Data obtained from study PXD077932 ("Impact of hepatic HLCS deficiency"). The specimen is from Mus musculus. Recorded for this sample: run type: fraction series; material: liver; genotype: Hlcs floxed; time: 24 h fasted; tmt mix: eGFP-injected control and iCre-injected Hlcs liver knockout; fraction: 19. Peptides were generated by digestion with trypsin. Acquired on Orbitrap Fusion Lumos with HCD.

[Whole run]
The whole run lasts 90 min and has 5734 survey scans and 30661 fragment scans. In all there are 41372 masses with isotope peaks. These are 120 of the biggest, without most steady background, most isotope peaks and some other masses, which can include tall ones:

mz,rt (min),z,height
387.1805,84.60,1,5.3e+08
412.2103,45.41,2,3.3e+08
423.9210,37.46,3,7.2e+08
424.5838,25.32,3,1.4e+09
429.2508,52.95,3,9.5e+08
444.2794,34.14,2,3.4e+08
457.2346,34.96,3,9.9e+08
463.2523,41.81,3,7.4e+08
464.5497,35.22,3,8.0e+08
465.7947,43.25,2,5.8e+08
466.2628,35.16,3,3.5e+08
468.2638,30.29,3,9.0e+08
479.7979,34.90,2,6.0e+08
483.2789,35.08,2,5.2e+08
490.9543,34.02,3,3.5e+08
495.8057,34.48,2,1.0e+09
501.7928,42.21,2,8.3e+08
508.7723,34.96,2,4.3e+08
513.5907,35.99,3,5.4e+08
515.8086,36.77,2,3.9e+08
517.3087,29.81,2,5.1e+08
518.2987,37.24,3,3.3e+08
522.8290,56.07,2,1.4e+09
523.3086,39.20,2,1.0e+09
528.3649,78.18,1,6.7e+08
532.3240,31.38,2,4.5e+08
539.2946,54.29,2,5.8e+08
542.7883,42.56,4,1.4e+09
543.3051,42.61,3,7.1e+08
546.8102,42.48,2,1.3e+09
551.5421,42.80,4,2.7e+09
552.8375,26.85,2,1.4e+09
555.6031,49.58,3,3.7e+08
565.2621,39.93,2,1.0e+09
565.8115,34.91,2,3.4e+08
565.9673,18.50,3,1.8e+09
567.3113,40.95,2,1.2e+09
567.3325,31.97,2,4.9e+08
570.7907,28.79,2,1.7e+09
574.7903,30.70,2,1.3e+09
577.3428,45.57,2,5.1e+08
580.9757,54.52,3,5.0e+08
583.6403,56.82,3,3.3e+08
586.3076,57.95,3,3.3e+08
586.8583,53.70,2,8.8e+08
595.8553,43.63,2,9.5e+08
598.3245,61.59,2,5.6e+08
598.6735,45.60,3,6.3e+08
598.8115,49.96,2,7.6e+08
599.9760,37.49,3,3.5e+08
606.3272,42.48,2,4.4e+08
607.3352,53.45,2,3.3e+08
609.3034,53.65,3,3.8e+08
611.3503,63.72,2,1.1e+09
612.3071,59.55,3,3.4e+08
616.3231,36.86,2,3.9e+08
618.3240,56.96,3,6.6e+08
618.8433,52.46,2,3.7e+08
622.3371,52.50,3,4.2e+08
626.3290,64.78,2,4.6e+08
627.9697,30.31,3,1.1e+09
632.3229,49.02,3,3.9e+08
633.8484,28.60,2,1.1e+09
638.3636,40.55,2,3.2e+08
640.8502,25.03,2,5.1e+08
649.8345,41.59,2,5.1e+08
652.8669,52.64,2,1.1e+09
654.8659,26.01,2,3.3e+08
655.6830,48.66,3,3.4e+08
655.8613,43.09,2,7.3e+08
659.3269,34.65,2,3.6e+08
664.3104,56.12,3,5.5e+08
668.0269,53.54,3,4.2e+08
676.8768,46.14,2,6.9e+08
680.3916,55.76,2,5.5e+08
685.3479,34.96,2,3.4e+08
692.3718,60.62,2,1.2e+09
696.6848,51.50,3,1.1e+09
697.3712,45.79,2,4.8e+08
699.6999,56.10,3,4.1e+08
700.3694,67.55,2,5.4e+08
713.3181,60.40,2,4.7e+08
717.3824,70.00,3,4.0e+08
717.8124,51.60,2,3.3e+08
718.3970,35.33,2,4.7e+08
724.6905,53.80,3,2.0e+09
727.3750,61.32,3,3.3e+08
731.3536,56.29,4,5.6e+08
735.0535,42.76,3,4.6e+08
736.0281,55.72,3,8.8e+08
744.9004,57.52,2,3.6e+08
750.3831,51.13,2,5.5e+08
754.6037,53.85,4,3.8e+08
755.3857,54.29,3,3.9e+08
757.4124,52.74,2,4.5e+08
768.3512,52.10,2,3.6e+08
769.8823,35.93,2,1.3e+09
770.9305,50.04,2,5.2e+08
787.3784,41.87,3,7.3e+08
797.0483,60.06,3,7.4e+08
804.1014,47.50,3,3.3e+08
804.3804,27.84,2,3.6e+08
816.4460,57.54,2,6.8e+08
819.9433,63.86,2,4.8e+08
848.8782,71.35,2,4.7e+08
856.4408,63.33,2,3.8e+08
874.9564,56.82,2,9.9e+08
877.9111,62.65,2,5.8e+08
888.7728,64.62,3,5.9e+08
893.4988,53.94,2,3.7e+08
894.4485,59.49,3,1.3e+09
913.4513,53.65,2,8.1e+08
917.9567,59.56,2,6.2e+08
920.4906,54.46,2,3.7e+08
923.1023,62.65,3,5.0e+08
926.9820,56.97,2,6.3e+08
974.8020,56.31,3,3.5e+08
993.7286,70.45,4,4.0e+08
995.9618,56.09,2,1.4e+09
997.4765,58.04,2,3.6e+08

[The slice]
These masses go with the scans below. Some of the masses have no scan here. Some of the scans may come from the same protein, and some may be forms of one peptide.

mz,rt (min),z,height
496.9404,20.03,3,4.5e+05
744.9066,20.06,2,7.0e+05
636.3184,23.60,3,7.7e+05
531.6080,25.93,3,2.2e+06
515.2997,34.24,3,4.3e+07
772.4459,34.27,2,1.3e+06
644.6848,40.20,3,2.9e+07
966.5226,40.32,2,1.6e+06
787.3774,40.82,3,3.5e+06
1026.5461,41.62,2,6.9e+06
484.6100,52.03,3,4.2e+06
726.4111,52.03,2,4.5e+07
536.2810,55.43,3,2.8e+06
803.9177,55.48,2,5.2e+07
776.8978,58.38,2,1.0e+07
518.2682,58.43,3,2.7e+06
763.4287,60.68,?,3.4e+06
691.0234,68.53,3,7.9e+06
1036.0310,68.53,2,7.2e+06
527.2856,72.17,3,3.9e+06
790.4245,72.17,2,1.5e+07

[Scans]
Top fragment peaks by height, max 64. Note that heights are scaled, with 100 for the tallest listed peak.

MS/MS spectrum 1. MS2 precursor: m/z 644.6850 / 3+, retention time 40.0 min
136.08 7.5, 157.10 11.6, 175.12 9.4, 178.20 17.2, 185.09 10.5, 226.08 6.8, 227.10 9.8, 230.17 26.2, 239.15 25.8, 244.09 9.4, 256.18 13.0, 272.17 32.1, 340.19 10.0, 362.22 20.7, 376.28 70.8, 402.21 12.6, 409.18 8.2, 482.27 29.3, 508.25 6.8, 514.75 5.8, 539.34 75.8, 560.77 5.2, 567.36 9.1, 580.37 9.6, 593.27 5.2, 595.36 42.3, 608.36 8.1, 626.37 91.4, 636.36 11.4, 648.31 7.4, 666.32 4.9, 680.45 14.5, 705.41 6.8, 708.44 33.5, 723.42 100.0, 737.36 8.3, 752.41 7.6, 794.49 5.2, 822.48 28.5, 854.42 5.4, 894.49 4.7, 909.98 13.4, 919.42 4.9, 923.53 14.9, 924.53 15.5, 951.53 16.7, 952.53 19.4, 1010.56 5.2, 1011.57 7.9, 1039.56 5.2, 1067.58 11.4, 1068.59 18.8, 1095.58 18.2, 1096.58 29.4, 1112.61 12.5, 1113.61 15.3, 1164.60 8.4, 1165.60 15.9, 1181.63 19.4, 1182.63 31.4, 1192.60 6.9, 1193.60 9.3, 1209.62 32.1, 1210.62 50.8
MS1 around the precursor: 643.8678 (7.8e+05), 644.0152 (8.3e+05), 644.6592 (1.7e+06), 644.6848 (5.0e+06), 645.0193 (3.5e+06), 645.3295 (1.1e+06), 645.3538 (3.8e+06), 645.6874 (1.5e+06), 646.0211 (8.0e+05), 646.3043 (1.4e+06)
Fragment assignments: immonium Y at 136.08; int PS-CO at 157.10; int PS at 185.09; int NE-H2O at 226.08; int PE at 227.10; intact tag at 230.17; b2-NH3+ at 239.15; int NE at 244.09; b2+ at 256.18; int PEI at 340.19; y4++ at 362.22; y1+ at 376.28; b4+ at 482.27; y2+ at 539.34; a5+ at 567.36; b5+ at 595.36; y3-H2O+ at 608.36; y3+ at 626.37; a6+ at 680.45; y4-H2O+ at 705.41; b6+ at 708.44; y4+ at 723.42; a7+ at 794.49; b7+ at 822.48; y6+ at 894.49; a8+ at 923.53; a8+ isotope at 924.53; b8+ at 951.53; b8+ isotope at 952.53; a10+ at 1067.58; b10+ at 1095.58; a11+ at 1181.63; b11-NH3+ at 1192.60; b11-NH3+ isotope at 1193.60; b11+ at 1209.62
Likeliest peptide: VRPEIINESGNPSYK(+229.16) [99%]
Protein: Thioredoxin domain-containing protein 12 (Txndc12, Q9CQU0)

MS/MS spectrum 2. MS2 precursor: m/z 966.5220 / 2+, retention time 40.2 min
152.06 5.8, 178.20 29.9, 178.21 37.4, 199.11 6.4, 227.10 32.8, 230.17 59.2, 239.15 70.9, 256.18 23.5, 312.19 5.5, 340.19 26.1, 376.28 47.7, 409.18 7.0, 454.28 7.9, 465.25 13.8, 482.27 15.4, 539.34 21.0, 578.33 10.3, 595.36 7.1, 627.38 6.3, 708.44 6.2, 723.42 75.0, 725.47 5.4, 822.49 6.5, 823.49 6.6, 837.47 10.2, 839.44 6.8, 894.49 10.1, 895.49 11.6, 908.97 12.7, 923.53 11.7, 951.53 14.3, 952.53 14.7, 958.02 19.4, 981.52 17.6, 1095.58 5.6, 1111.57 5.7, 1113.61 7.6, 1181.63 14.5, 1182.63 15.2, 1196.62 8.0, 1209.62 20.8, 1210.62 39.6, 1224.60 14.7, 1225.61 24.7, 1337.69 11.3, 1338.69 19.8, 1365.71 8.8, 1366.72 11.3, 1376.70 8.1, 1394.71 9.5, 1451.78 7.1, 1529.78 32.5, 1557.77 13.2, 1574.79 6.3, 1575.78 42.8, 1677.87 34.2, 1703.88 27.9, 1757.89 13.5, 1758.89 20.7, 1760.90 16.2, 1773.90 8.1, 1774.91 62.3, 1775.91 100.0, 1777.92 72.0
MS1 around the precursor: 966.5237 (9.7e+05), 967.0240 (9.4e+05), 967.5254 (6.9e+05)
The same neutral mass as scan 1, in a different charge state and at about the same time. The peaks in common include that scan's b7+, b8+, b10+, b11+, y1+, y2+, y4+ and y6+.
Fragment assignments: intact tag at 230.17; b2-NH3+ at 239.15; b2+ at 256.18; int PEI at 340.19; y1+ at 376.28; a4+ at 454.28; b4-NH3+ at 465.25; b4+ at 482.27; y2+ at 539.34; b5-NH3+ at 578.33; b5+ at 595.36; b6+ at 708.44; y4+ at 723.42; b7+ at 822.49; b7+ isotope at 823.49; y5+ at 837.47; y6+ at 894.49; a8+ at 923.53; b8+ at 951.53; b8+ isotope at 952.53; y7+ at 981.52; b10+ at 1095.58; a11+ at 1181.63; a11+ isotope at 1182.63; b11+ at 1209.62; y9+ at 1224.60; y10+ at 1337.69
Likeliest peptide: VRPEIINESGNPSYK(+229.16) [99%]
Protein: Thioredoxin domain-containing protein 12 (Txndc12, Q9CQU0)

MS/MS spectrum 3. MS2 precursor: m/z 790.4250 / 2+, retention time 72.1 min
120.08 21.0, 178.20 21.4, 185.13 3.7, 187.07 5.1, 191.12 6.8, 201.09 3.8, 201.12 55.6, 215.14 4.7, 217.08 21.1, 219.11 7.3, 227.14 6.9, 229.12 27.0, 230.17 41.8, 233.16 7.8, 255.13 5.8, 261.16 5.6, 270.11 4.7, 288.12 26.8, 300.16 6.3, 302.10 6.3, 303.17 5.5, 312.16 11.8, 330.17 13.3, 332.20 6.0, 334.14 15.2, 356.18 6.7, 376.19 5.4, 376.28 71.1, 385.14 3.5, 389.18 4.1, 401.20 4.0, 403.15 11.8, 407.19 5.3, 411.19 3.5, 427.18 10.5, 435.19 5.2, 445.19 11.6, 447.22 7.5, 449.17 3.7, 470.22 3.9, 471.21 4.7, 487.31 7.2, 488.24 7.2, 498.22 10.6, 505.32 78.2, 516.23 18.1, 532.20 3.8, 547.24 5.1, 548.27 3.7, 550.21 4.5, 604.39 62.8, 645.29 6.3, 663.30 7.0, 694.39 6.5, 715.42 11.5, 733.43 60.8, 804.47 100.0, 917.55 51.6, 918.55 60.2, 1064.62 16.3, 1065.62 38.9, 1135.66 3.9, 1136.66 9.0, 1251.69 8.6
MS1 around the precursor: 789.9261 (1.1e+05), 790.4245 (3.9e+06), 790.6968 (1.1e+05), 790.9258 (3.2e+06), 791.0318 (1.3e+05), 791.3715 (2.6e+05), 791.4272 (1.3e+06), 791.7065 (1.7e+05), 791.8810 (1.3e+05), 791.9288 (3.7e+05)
Fragment assignments: immonium F at 120.08; int LA at 185.13; int DA at 187.07; int AF-CO at 191.12; int AE at 201.09; a2+ at 201.12; int LT at 215.14; int TD at 217.08; int AF at 219.11; b2+ at 229.12; intact tag at 230.17; int FL-CO at 233.16; int FL at 261.16; int TDA-H2O at 270.11; int TDA at 288.12; int AEV at 300.16; b3-H2O+ at 312.16; b3+ at 330.17; int AFL at 332.20; int DAF at 334.14; y1+ at 376.28; int LTDA at 401.20; b4-H2O+ at 427.18; int TDAF at 435.19; b4+ at 445.19; int DAFL at 447.22; y2-H2O+ at 487.31; a5+ at 488.24; b5-H2O+ at 498.22; y2+ at 505.32; b5+ at 516.23; y3+ at 604.39; b6-H2O+ at 645.29; b6+ at 663.30; y4-H2O+ at 715.42; y4+ at 733.43; y5+ at 804.47; y6+ at 917.55; y6+ isotope at 918.55; y7+ at 1064.62; y8+ at 1135.66
Likeliest peptide: DLTDAFLAEVEK(+229.16) [99%]
Protein: Cytochrome P450 2D26 (Cyp2d26, Q8CIM7)

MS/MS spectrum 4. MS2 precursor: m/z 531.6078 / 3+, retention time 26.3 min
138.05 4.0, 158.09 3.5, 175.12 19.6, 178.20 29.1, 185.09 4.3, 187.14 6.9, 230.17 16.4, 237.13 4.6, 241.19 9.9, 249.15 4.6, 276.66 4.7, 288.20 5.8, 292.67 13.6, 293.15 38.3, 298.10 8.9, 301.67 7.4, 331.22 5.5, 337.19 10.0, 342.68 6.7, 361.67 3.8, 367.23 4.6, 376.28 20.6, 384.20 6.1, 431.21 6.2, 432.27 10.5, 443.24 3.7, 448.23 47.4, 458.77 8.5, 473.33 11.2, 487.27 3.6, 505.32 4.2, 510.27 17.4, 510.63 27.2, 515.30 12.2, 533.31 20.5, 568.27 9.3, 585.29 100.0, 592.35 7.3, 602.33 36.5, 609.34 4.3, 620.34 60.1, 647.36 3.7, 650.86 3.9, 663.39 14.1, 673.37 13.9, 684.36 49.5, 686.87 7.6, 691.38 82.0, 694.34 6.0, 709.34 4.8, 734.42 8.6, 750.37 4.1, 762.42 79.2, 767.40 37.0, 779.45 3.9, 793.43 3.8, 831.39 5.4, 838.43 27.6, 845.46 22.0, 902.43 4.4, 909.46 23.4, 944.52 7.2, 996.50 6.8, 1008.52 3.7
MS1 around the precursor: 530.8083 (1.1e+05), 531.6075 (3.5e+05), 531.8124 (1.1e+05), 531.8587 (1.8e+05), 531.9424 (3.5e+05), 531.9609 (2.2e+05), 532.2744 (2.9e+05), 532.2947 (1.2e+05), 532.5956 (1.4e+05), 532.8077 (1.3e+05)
Fragment assignments: y1-NH3+ at 158.09; y1+ at 175.12; intact tag at 230.17; int VH at 237.13; y2+ at 288.20; y4++ at 293.15; int HC(+57.02) at 298.10; b1+ at 331.22; y5++ at 342.68; y3-NH3+ at 431.21; b2+ at 432.27; y3+ at 448.23; a3+ at 505.32; precursor-CH4SO+++ at 510.27; b3-H2O+ at 515.30; b3+ at 533.31; y4-NH3+ at 568.27; y4+ at 585.29; a4+ at 592.35; b4-H2O+ at 602.33; b4+ at 620.34; a5+ at 663.39; b5-H2O+ at 673.37; y5+ at 684.36; b5+ at 691.38; a6+ at 734.42; b6+ at 762.42; y6-CH4SO+ at 767.40; y6+ at 831.39; y7-CH4SO+ at 838.43; b7-CH4SO+ at 845.46; y7+ at 902.43; b7+ at 909.46; b8-CH4SO+ at 944.52; y9-CH4SO+ at 996.50; b8+ at 1008.52
Likeliest peptide: (+229.16)-TTTSAAM(+15.99)VHC(+57.02)LR [99%]
Protein: Liver carboxylesterase 1 (Ces1, Q8VCC2)

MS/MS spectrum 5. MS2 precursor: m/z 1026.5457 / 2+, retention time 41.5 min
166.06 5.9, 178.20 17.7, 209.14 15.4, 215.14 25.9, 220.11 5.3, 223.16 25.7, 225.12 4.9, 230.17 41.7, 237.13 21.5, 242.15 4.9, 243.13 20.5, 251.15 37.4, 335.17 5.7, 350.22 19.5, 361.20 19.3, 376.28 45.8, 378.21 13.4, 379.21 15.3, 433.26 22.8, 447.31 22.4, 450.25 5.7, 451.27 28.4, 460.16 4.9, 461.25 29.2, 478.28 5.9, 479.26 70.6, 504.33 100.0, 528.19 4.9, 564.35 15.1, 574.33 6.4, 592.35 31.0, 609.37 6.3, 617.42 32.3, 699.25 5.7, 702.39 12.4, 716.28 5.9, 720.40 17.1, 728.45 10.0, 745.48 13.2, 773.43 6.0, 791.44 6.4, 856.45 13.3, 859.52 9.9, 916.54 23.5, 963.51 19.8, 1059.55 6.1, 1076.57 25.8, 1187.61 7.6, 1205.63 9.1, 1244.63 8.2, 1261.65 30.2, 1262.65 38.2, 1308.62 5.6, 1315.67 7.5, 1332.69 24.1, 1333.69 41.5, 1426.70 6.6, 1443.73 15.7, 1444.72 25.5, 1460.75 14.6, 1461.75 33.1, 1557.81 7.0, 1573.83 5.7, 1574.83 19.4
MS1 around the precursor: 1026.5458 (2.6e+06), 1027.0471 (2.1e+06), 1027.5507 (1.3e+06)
Fragment assignments: int VH-CO at 209.14; a2+ at 215.14; int HI-CO at 223.16; b2-H2O+ at 225.12; intact tag at 230.17; int VH at 237.13; int IQ at 242.15; b2+ at 243.13; int HI at 251.15; int IVH at 350.22; y1+ at 376.28; int HIQ at 379.21; y2+ at 447.31; int HIQA at 450.25; a4+ at 451.27; int QC(+57.02)GN at 460.16; b4-H2O+ at 461.25; int VHIQ at 478.28; b4+ at 479.26; y3+ at 504.33; a5+ at 564.35; b5-H2O+ at 574.33; b5+ at 592.35; y4+ at 617.42; b6-H2O+ at 702.39; b6+ at 720.40; y5-NH3+ at 728.45; y5+ at 745.48; b7-H2O+ at 773.43; b7+ at 791.44; y6+ at 859.52; y7+ at 916.54; y8-NH3+ at 1059.55; y8+ at 1076.57; y9-NH3+ at 1187.61; y10-NH3+ at 1244.63; y10+ at 1261.65; y10+ isotope at 1262.65; y11-NH3+ at 1315.67; y11+ at 1332.69; y12-NH3+ at 1443.73; y12-NH3+ isotope at 1444.72; y12+ at 1460.75; y13+ at 1573.83
Likeliest peptide: EIVHIQAGQC(+57.02)GNQIGAK(+229.16) [50%]; EIVHLQAGQC(+57.02)GNQIGAK(+229.16) [50%]
The sequence fits with Ile and with Leu.
Protein: Tubulin beta-4B chain (Tubb4b, P68372) (or a close relative)

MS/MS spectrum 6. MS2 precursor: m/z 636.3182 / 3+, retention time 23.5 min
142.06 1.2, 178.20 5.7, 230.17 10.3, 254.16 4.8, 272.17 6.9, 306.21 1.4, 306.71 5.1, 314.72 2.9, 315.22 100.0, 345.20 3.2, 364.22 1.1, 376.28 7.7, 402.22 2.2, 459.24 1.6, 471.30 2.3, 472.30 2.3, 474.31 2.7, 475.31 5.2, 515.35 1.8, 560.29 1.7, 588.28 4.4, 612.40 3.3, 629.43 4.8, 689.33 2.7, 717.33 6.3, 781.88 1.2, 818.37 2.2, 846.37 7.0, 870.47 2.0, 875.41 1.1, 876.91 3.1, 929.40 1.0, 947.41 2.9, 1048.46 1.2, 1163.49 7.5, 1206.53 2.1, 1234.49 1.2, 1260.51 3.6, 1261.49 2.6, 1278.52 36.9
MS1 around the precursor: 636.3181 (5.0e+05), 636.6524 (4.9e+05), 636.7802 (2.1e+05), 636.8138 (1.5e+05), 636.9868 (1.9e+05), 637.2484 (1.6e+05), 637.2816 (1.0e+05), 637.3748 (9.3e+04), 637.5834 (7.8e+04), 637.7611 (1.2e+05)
Fragment assignments: intact tag at 230.17; int PR at 254.16; y3-NH3++ at 306.71; y3++ at 315.22; b1+ at 345.20; y4-NH3++ at 364.22; y1+ at 376.28; b2+ at 459.24; y2-NH3+ at 515.35; a3+ at 560.29; b3+ at 588.28; y3-NH3+ at 612.40; y3+ at 629.43; a4+ at 689.33; b4+ at 717.33; y11++ at 781.88; a5+ at 818.37; b5+ at 846.37; b6-H2O+ at 929.40; b6+ at 947.41; b7+ at 1048.46; b8+ at 1163.49; b9-H2O+ at 1260.51; b9-NH3+ at 1261.49; b9+ at 1278.52
Likeliest peptide: (+229.16)-DNEEETTDDPRK(+229.16) [99%]
Protein: Cell division cycle 5-like protein (Cdc5l, Q6A068)

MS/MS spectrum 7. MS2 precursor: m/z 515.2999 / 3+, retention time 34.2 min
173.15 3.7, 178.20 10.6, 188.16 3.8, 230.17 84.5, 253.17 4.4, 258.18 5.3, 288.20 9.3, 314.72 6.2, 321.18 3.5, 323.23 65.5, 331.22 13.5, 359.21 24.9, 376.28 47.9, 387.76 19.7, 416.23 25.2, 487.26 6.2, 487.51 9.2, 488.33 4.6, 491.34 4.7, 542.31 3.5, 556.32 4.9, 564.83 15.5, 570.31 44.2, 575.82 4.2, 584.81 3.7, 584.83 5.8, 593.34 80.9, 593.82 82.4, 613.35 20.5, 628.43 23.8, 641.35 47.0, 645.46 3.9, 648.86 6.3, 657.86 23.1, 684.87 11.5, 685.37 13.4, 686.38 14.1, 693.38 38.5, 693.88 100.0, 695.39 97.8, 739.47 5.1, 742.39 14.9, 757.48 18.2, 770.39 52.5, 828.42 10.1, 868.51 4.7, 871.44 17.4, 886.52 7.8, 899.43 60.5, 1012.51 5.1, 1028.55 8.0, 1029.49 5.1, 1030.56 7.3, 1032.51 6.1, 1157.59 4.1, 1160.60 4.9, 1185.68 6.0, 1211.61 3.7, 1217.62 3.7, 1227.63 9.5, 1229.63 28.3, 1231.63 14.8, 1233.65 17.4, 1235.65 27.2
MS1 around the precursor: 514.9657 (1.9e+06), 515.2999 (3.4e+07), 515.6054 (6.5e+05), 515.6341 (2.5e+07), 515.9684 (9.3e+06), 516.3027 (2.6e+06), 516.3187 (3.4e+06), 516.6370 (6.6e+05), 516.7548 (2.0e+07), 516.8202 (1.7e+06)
Fragment assignments: intact tag at 230.17; y2-NH3++ at 258.18; y3-NH3++ at 314.72; y3++ at 323.23; a1+ at 331.22; b1+ at 359.21; y1+ at 376.28; y4++ at 387.76; b2+ at 416.23; a4+ at 542.31; y8-NH3++ at 556.32; y8++ at 564.83; b4+ at 570.31; b9++ at 584.81; y9-NH3++ at 584.83; y9++ at 593.34; a5+ at 613.35; y3-NH3+ at 628.43; b5+ at 641.35; y3+ at 645.46; a6+ at 742.39; y4-NH3+ at 757.48; b6+ at 770.39; a7+ at 871.44; y5-NH3+ at 886.52; b7+ at 899.43; b8+ at 1012.51; y9+ at 1185.68
Likeliest peptide: (+229.16)-EGPGAEELRK(+229.16) [99%]
Protein: Estradiol 17-beta-dehydrogenase 2 (Hsd17b2, P51658)

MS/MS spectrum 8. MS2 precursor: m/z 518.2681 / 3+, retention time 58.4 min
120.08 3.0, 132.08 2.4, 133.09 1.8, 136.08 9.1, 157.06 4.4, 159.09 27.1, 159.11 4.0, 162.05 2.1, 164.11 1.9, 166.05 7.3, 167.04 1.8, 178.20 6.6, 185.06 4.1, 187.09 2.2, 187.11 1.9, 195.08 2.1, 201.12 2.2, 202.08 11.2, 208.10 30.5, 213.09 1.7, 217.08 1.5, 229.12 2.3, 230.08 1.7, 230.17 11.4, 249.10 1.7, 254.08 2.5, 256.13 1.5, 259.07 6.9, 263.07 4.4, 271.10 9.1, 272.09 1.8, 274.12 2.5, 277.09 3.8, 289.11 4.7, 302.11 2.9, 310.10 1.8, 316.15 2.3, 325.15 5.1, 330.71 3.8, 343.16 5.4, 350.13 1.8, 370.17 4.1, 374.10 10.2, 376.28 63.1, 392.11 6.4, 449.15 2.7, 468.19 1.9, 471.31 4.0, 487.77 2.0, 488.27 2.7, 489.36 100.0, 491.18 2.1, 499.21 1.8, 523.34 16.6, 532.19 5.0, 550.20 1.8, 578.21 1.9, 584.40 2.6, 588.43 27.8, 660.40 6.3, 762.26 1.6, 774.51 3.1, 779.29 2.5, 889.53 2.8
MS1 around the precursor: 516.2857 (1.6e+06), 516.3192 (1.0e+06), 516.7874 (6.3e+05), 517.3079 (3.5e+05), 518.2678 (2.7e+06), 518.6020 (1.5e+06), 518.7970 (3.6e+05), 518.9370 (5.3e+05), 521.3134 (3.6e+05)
Fragment assignments: immonium W at 159.09; int SV-CO at 159.11; b2-NH3+ at 185.06; int SV at 187.11; int VE-CO at 201.12; b2+ at 202.08; int VE at 229.12; intact tag at 230.17; int EM(+15.99)-H2O at 259.07; int M(+15.99)D at 263.07; b3-H2O+ at 271.10; b3-NH3+ at 272.09; int DW-CO at 274.12; int EM(+15.99) at 277.09; b3+ at 289.11; int DW at 302.11; int SVE at 316.15; b4-H2O+ at 370.17; int EM(+15.99)D-H2O at 374.10; y1+ at 376.28; int EM(+15.99)D at 392.11; int M(+15.99)DW at 449.15; y2+ at 489.36; int VEM(+15.99)D at 491.18; b5-H2O+ at 499.21; y3+ at 588.43; b7-NH3+ at 762.26; y4+ at 774.51; b7+ at 779.29; y5+ at 889.53
Likeliest peptide: SNSVEM(+15.99)DWVLK(+229.16) [99%]
Protein: Heterogeneous nuclear ribonucleoprotein H2 (Hnrnph2, P70333)

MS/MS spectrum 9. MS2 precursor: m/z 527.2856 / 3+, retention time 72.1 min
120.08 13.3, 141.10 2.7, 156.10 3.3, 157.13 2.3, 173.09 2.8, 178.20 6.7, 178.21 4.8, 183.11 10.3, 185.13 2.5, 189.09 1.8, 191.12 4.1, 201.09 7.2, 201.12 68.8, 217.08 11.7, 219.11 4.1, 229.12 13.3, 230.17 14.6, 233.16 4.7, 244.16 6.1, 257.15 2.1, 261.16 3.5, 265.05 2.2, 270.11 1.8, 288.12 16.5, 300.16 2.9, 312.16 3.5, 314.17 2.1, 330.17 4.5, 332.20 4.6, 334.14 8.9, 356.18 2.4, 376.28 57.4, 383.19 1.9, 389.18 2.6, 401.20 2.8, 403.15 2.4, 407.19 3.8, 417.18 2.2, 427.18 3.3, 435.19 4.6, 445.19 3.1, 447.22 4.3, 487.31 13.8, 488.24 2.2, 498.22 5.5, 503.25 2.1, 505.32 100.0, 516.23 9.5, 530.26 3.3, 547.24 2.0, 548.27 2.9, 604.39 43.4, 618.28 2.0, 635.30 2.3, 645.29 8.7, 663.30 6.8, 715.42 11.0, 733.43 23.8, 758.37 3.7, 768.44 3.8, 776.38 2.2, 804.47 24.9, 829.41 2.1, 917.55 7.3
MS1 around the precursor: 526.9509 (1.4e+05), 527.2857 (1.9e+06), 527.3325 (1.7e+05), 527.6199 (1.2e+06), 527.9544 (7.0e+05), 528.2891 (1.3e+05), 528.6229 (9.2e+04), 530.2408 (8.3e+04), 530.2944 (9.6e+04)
The same neutral mass as scan 3, at another charge and at about the same time. The peaks in common include that scan's b5+, b6+, y1+, y2+, y3+, y4+, y5+ and y6+.
Fragment assignments: immonium F at 120.08; int LA-CO at 157.13; int AE-CO at 173.09; int LA at 185.13; int TD-CO at 189.09; int AF-CO at 191.12; int AE at 201.09; a2+ at 201.12; int TD at 217.08; int AF at 219.11; b2+ at 229.12; intact tag at 230.17; int FL-CO at 233.16; y2-H2O++ at 244.16; int FL at 261.16; int TDA-H2O at 270.11; int TDA at 288.12; int AEV at 300.16; b3-H2O+ at 312.16; int LAE at 314.17; b3+ at 330.17; int AFL at 332.20; int DAF at 334.14; y1+ at 376.28; int LTDA at 401.20; b4-H2O+ at 427.18; int TDAF at 435.19; b4+ at 445.19; int DAFL at 447.22; y2-H2O+ at 487.31; a5+ at 488.24; b5-H2O+ at 498.22; y2+ at 505.32; b5+ at 516.23; y3+ at 604.39; a6+ at 635.30; b6-H2O+ at 645.29; b6+ at 663.30; y4-H2O+ at 715.42; y4+ at 733.43; b7-H2O+ at 758.37; b7+ at 776.38; y5+ at 804.47; b8-H2O+ at 829.41; y6+ at 917.55
Likeliest peptide: DLTDAFLAEVEK(+229.16) [99%]
Protein: Cytochrome P450 2D26 (Cyp2d26, Q8CIM7)

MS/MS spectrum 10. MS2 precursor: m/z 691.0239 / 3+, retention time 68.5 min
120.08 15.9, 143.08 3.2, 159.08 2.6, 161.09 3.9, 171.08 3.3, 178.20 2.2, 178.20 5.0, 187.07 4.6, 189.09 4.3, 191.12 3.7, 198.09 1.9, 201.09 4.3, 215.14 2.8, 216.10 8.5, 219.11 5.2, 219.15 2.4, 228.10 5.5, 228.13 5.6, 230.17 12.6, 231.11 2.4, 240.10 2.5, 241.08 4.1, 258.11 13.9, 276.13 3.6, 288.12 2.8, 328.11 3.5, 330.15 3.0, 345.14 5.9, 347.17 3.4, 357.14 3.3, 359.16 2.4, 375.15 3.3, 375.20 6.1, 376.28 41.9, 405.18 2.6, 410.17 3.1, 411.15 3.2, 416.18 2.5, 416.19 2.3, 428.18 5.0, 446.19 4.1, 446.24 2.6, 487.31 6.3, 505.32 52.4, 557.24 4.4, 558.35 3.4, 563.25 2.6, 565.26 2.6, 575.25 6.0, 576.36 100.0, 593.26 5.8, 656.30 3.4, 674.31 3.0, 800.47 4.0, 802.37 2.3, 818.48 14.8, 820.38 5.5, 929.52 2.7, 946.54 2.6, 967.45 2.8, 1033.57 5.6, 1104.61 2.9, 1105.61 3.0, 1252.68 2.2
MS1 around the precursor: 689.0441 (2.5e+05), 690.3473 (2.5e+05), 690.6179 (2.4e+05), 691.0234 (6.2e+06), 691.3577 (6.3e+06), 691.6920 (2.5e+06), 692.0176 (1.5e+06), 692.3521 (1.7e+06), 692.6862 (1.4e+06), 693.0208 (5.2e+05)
Fragment assignments: immonium F at 120.08; int TG at 159.08; a2+ at 161.09; b2-H2O+ at 171.08; int GE at 187.07; b2+ at 189.09; int AF-CO at 191.12; int SQ-H2O at 198.09; int EA at 201.09; int SQ at 216.10; int AF at 219.11; b3-H2O+ at 228.10; int VQ at 228.13; intact tag at 230.17; int QE-H2O at 240.10; int QE at 258.11; int QF at 276.13; int TGE at 288.12; int SQE at 345.14; int QFA at 347.17; b4-H2O+ at 357.14; int TGEA at 359.16; b4+ at 375.15; int FVQ at 375.20; y1+ at 376.28; int GEAF at 405.18; int ASQE at 416.18; b5-H2O+ at 428.18; b5+ at 446.19; int AFVQ at 446.24; y2-H2O+ at 487.31; y2+ at 505.32; y3-H2O+ at 558.35; a6+ at 565.26; b6-H2O+ at 575.25; y3+ at 576.36; b6+ at 593.26; b7-H2O+ at 674.31; y5-H2O+ at 800.47; b8-H2O+ at 802.37; y5+ at 818.48; b8+ at 820.38; y6-NH3+ at 929.52; y6+ at 946.54; b9+ at 967.45; y7+ at 1033.57; y8+ at 1104.61; y8+ isotope at 1105.61
Likeliest peptide: STGEAFVQFASQEIAEK(+229.16) [99%]
Protein: Heterogeneous nuclear ribonucleoprotein H2 (Hnrnph2, P70333) (or a close relative)

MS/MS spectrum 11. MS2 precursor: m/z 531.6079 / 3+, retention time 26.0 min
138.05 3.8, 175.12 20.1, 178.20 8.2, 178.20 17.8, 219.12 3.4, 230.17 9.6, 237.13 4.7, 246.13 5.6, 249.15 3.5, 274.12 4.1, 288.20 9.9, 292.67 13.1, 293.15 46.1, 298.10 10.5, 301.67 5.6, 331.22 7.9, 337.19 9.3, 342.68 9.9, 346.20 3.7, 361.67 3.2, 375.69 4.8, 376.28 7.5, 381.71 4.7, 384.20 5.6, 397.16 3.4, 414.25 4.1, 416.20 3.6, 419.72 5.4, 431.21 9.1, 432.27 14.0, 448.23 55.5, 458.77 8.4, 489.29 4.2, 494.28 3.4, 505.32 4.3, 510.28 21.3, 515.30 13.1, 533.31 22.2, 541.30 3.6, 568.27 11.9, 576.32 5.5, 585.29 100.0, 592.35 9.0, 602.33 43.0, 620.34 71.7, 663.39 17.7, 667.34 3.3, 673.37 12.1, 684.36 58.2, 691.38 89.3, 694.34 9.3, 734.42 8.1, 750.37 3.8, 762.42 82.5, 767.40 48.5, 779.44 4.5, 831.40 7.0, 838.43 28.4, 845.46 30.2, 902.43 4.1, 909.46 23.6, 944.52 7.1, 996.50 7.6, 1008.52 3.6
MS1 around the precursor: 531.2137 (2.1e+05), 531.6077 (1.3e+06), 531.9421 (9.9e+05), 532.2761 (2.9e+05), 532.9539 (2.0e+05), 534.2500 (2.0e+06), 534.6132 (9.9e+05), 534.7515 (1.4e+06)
Same precursor as scan 4 and at about the same time. Recurring here: that scan's y2+, y3+, y4+, y4++, y5+, y5++, y6+ and y7+.
Fragment assignments: y1+ at 175.12; intact tag at 230.17; int VH at 237.13; int C(+57.02)L-CO at 246.13; int C(+57.02)L at 274.12; y2+ at 288.20; y4++ at 293.15; int HC(+57.02) at 298.10; b1+ at 331.22; y5++ at 342.68; y6-CH4SO++ at 384.20; int VHC(+57.02) at 397.16; b2-H2O+ at 414.25; y6++ at 416.20; y3-NH3+ at 431.21; b2+ at 432.27; y3+ at 448.23; a3+ at 505.32; precursor-CH4SO+++ at 510.28; b3-H2O+ at 515.30; b3+ at 533.31; y4-NH3+ at 568.27; y4+ at 585.29; a4+ at 592.35; b4-H2O+ at 602.33; b4+ at 620.34; a5+ at 663.39; y5-NH3+ at 667.34; b5-H2O+ at 673.37; y5+ at 684.36; b5+ at 691.38; a6+ at 734.42; b6+ at 762.42; y6-CH4SO+ at 767.40; y6+ at 831.40; y7-CH4SO+ at 838.43; b7-CH4SO+ at 845.46; y7+ at 902.43; b7+ at 909.46; b8-CH4SO+ at 944.52; y9-CH4SO+ at 996.50; b8+ at 1008.52
Likeliest peptide: (+229.16)-TTTSAAM(+15.99)VHC(+57.02)LR [99%]
Protein: Liver carboxylesterase 1 (Ces1, Q8VCC2)

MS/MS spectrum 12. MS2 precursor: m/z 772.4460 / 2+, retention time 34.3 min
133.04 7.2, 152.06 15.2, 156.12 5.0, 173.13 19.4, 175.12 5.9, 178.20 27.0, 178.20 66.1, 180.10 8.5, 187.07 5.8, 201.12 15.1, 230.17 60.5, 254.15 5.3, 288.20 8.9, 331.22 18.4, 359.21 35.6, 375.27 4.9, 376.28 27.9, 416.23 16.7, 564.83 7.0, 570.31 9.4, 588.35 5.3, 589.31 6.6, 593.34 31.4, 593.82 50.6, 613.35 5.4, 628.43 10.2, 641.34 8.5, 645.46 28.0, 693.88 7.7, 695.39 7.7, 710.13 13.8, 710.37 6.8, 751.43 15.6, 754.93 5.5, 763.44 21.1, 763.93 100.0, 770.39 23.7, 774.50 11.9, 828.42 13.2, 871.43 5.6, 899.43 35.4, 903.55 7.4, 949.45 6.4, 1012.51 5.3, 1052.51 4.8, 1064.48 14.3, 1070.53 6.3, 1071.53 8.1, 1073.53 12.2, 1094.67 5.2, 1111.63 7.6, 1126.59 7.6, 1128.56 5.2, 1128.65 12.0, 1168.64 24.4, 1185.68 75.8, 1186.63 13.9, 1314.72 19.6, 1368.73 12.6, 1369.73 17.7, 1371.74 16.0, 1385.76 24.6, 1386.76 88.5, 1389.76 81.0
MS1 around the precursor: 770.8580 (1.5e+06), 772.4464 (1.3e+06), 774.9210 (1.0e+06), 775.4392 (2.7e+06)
Same neutral mass as scan 7, at another charge and at about the same time. Recurring here: that scan's b6+, b7+, b8+, y1+, y3+, y8++, y9+ and y9++.
Fragment assignments: intact tag at 230.17; a1+ at 331.22; b1+ at 359.21; y1+ at 376.28; b2+ at 416.23; y8++ at 564.83; b4+ at 570.31; y9++ at 593.34; a5+ at 613.35; y3-NH3+ at 628.43; b5+ at 641.34; y3+ at 645.46; precursor-H2O++ at 763.44; precursor-NH3++ at 763.93; b6+ at 770.39; y4+ at 774.50; a7+ at 871.43; b7+ at 899.43; y5+ at 903.55; b8+ at 1012.51; y8-NH3+ at 1111.63; y8+ at 1128.65; y9-NH3+ at 1168.64; y9+ at 1185.68
Likeliest peptide: (+229.16)-EGPGAEELRK(+229.16) [99%]
Protein: Estradiol 17-beta-dehydrogenase 2 (Hsd17b2, P51658)

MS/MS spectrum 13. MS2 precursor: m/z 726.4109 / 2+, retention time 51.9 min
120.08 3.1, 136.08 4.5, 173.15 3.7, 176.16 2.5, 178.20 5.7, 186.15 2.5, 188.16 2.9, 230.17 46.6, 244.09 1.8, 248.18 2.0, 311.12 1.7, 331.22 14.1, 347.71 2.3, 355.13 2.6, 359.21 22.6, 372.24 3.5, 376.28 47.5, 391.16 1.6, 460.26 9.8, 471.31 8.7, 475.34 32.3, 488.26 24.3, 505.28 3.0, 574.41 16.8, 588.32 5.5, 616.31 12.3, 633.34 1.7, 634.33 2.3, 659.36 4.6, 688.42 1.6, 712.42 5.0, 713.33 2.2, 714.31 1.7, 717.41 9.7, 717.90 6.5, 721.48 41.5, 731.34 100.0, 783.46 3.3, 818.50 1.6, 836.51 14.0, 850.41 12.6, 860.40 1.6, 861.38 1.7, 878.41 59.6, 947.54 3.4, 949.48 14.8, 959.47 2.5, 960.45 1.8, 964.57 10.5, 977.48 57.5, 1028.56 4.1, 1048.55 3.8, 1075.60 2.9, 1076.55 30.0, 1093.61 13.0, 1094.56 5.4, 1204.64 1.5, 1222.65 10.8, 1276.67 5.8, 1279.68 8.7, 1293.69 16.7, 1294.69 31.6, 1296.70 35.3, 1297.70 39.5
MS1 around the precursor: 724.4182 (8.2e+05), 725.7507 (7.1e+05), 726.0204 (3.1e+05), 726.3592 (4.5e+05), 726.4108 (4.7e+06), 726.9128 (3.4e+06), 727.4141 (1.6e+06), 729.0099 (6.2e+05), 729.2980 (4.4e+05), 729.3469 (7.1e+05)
Fragment assignments: immonium F at 120.08; intact tag at 230.17; int QD at 244.09; a1+ at 331.22; b1+ at 359.21; y1+ at 376.28; int QDF at 391.16; a2+ at 460.26; y2+ at 475.34; b2+ at 488.26; y3+ at 574.41; a3+ at 588.32; b3+ at 616.31; b4-H2O+ at 713.33; b4-NH3+ at 714.31; precursor-H2O++ at 717.41; precursor-NH3++ at 717.90; y4+ at 721.48; b4+ at 731.34; y5-H2O+ at 818.50; y5+ at 836.51; a5+ at 850.41; b5-H2O+ at 860.40; b5-NH3+ at 861.38; b5+ at 878.41; y6-NH3+ at 947.54; a6+ at 949.48; b6-H2O+ at 959.47; b6-NH3+ at 960.45; y6+ at 964.57; b6+ at 977.48; a7+ at 1048.55; y7-H2O+ at 1075.60; b7+ at 1076.55; y7+ at 1093.61
Likeliest peptide: (+229.16)-EEQDFVVK(+229.16) [99%]
Protein: Asialoglycoprotein receptor 2 (Asgr2, P24721)

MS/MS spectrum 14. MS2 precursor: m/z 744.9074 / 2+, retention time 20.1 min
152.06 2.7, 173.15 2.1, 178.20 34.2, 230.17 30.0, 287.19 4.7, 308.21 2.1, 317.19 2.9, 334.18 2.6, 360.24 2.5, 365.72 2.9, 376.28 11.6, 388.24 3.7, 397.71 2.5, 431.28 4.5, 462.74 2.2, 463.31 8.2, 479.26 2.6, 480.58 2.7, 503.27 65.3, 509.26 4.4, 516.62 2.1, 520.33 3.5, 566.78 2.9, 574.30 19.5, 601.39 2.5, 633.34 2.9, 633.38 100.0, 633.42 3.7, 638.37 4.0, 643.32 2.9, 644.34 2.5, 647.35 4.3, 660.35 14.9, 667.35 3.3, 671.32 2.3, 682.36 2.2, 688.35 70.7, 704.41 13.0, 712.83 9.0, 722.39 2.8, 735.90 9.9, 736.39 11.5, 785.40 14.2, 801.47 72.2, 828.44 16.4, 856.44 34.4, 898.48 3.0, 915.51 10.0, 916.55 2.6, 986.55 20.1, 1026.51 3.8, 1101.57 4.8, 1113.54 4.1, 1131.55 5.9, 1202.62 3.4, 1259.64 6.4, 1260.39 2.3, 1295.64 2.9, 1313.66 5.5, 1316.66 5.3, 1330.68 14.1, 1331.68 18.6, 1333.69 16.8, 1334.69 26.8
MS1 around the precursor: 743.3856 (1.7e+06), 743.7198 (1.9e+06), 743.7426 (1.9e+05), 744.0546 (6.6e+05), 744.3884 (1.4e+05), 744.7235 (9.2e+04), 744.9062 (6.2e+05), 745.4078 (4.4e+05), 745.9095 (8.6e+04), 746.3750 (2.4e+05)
Fragment assignments: intact tag at 230.17; b1+ at 287.19; a2+ at 360.24; y1+ at 376.28; b2+ at 388.24; y2+ at 463.31; b3+ at 503.27; y3+ at 520.33; b4+ at 574.30; y4+ at 633.38; a5+ at 660.35; b5-NH3+ at 671.32; b5+ at 688.35; y5+ at 704.41; precursor-H2O++ at 735.90; precursor-NH3++ at 736.39; b6+ at 785.40; y6+ at 801.47; a7+ at 828.44; b7+ at 856.44; y7-NH3+ at 898.48; y7+ at 915.51; y8+ at 986.55; b9+ at 1026.51; y9+ at 1101.57; b10+ at 1113.54; y10+ at 1202.62
Likeliest peptide: (+229.16)-GTDANPAP(+15.99)GSK(+229.16) [90%]
Protein: Extracellular matrix protein 1 (Ecm1, Q61508)

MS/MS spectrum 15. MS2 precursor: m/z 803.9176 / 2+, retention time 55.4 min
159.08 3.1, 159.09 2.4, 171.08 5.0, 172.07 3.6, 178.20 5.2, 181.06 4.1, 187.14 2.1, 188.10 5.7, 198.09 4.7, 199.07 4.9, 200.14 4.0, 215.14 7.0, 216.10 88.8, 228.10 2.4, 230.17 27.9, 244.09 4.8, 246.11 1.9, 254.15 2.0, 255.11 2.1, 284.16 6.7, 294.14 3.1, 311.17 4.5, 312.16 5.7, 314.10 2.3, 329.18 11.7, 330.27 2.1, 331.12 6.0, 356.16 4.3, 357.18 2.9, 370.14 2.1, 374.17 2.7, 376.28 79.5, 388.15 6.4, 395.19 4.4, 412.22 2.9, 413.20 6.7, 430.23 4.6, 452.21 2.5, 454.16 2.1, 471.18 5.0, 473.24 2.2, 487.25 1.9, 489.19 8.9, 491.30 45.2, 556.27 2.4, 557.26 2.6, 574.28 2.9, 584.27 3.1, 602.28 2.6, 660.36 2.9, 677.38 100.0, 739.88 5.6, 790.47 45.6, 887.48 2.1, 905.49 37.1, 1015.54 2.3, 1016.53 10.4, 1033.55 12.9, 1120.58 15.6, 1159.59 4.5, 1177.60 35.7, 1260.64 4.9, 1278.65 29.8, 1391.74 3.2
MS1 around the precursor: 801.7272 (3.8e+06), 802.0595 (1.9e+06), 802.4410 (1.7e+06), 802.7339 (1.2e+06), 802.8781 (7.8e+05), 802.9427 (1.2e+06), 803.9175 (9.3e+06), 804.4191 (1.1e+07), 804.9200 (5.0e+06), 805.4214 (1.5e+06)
Fragment assignments: int TG at 159.08; immonium W at 159.09; int IT-CO at 187.14; a2+ at 188.10; b2-H2O+ at 198.09; b2-NH3+ at 199.07; int IT at 215.14; b2+ at 216.10; int TGS-H2O at 228.10; intact tag at 230.17; int QD at 244.09; int TGS at 246.11; b3-H2O+ at 311.17; b3-NH3+ at 312.16; b3+ at 329.18; int SQD at 331.12; int QDI at 357.18; int TGSQ at 374.17; y1+ at 376.28; int GSQD at 388.15; b4-H2O+ at 412.22; b4-NH3+ at 413.20; b4+ at 430.23; b5+ at 487.25; y2+ at 491.30; b6-H2O+ at 556.27; b6-NH3+ at 557.26; b6+ at 574.28; y3-NH3+ at 660.36; y3+ at 677.38; y4+ at 790.47; y5-H2O+ at 887.48; y5+ at 905.49; y6-H2O+ at 1015.54; y6-NH3+ at 1016.53; y6+ at 1033.55; y7+ at 1120.58; y8-H2O+ at 1159.59; y8+ at 1177.60; y9-H2O+ at 1260.64; y9+ at 1278.65; y10+ at 1391.74
Likeliest peptide: TNITGSQDIWDK(+229.16) [99%]
Protein: Estradiol 17-beta-dehydrogenase 2 (Hsd17b2, P51658)

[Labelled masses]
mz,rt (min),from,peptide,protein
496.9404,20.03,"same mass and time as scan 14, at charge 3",(+229.16)-GTDANPAP(+15.99)GSK(+229.16),Ecm1
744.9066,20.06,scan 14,(+229.16)-GTDANPAP(+15.99)GSK(+229.16),Ecm1
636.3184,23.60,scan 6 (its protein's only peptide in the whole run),(+229.16)-DNEEETTDDPRK(+229.16),Cdc5l (rests on one peptide)
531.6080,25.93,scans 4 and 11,(+229.16)-TTTSAAM(+15.99)VHC(+57.02)LR,Ces1
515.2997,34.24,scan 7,(+229.16)-EGPGAEELRK(+229.16),Hsd17b2
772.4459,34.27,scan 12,(+229.16)-EGPGAEELRK(+229.16),Hsd17b2
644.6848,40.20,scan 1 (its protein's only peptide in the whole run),VRPEIINESGNPSYK(+229.16),Txndc12 (rests on one peptide)
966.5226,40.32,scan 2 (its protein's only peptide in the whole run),VRPEIINESGNPSYK(+229.16),Txndc12 (rests on one peptide)
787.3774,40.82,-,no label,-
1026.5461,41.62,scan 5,EIVHIQAGQC(+57.02)GNQIGAK(+229.16) (I or L uncertain),Tubb4b (or a close relative)
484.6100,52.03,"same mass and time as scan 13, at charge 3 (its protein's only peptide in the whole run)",(+229.16)-EEQDFVVK(+229.16),Asgr2 (rests on one peptide)
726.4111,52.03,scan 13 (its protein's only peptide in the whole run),(+229.16)-EEQDFVVK(+229.16),Asgr2 (rests on one peptide)
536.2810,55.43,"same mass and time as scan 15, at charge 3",TNITGSQDIWDK(+229.16),Hsd17b2
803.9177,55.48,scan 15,TNITGSQDIWDK(+229.16),Hsd17b2
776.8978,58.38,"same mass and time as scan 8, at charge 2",SNSVEM(+15.99)DWVLK(+229.16),Hnrnph2
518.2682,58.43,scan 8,SNSVEM(+15.99)DWVLK(+229.16),Hnrnph2
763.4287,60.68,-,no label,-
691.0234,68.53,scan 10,STGEAFVQFASQEIAEK(+229.16),Hnrnph2 (or a close relative)
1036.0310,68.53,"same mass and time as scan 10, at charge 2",STGEAFVQFASQEIAEK(+229.16),Hnrnph2 (or a close relative)
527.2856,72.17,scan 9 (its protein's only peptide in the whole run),DLTDAFLAEVEK(+229.16),Cyp2d26 (rests on one peptide)
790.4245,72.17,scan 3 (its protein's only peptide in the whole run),DLTDAFLAEVEK(+229.16),Cyp2d26 (rests on one peptide)

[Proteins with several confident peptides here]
- Scans 7, 12 and 15: 2 peptides of Estradiol 17-beta-dehydrogenase 2 (Hsd17b2, P51658). These scans cover residues 118-127 and 268-279 of its 381 residues.
- Scans 8 and 10: 2 peptides of Heterogeneous nuclear ribonucleoprotein H2 (Hnrnph2, P70333). These scans cover residues 88-98 and 151-167 of its 449 residues. 1 of the peptides could also come from a close relative.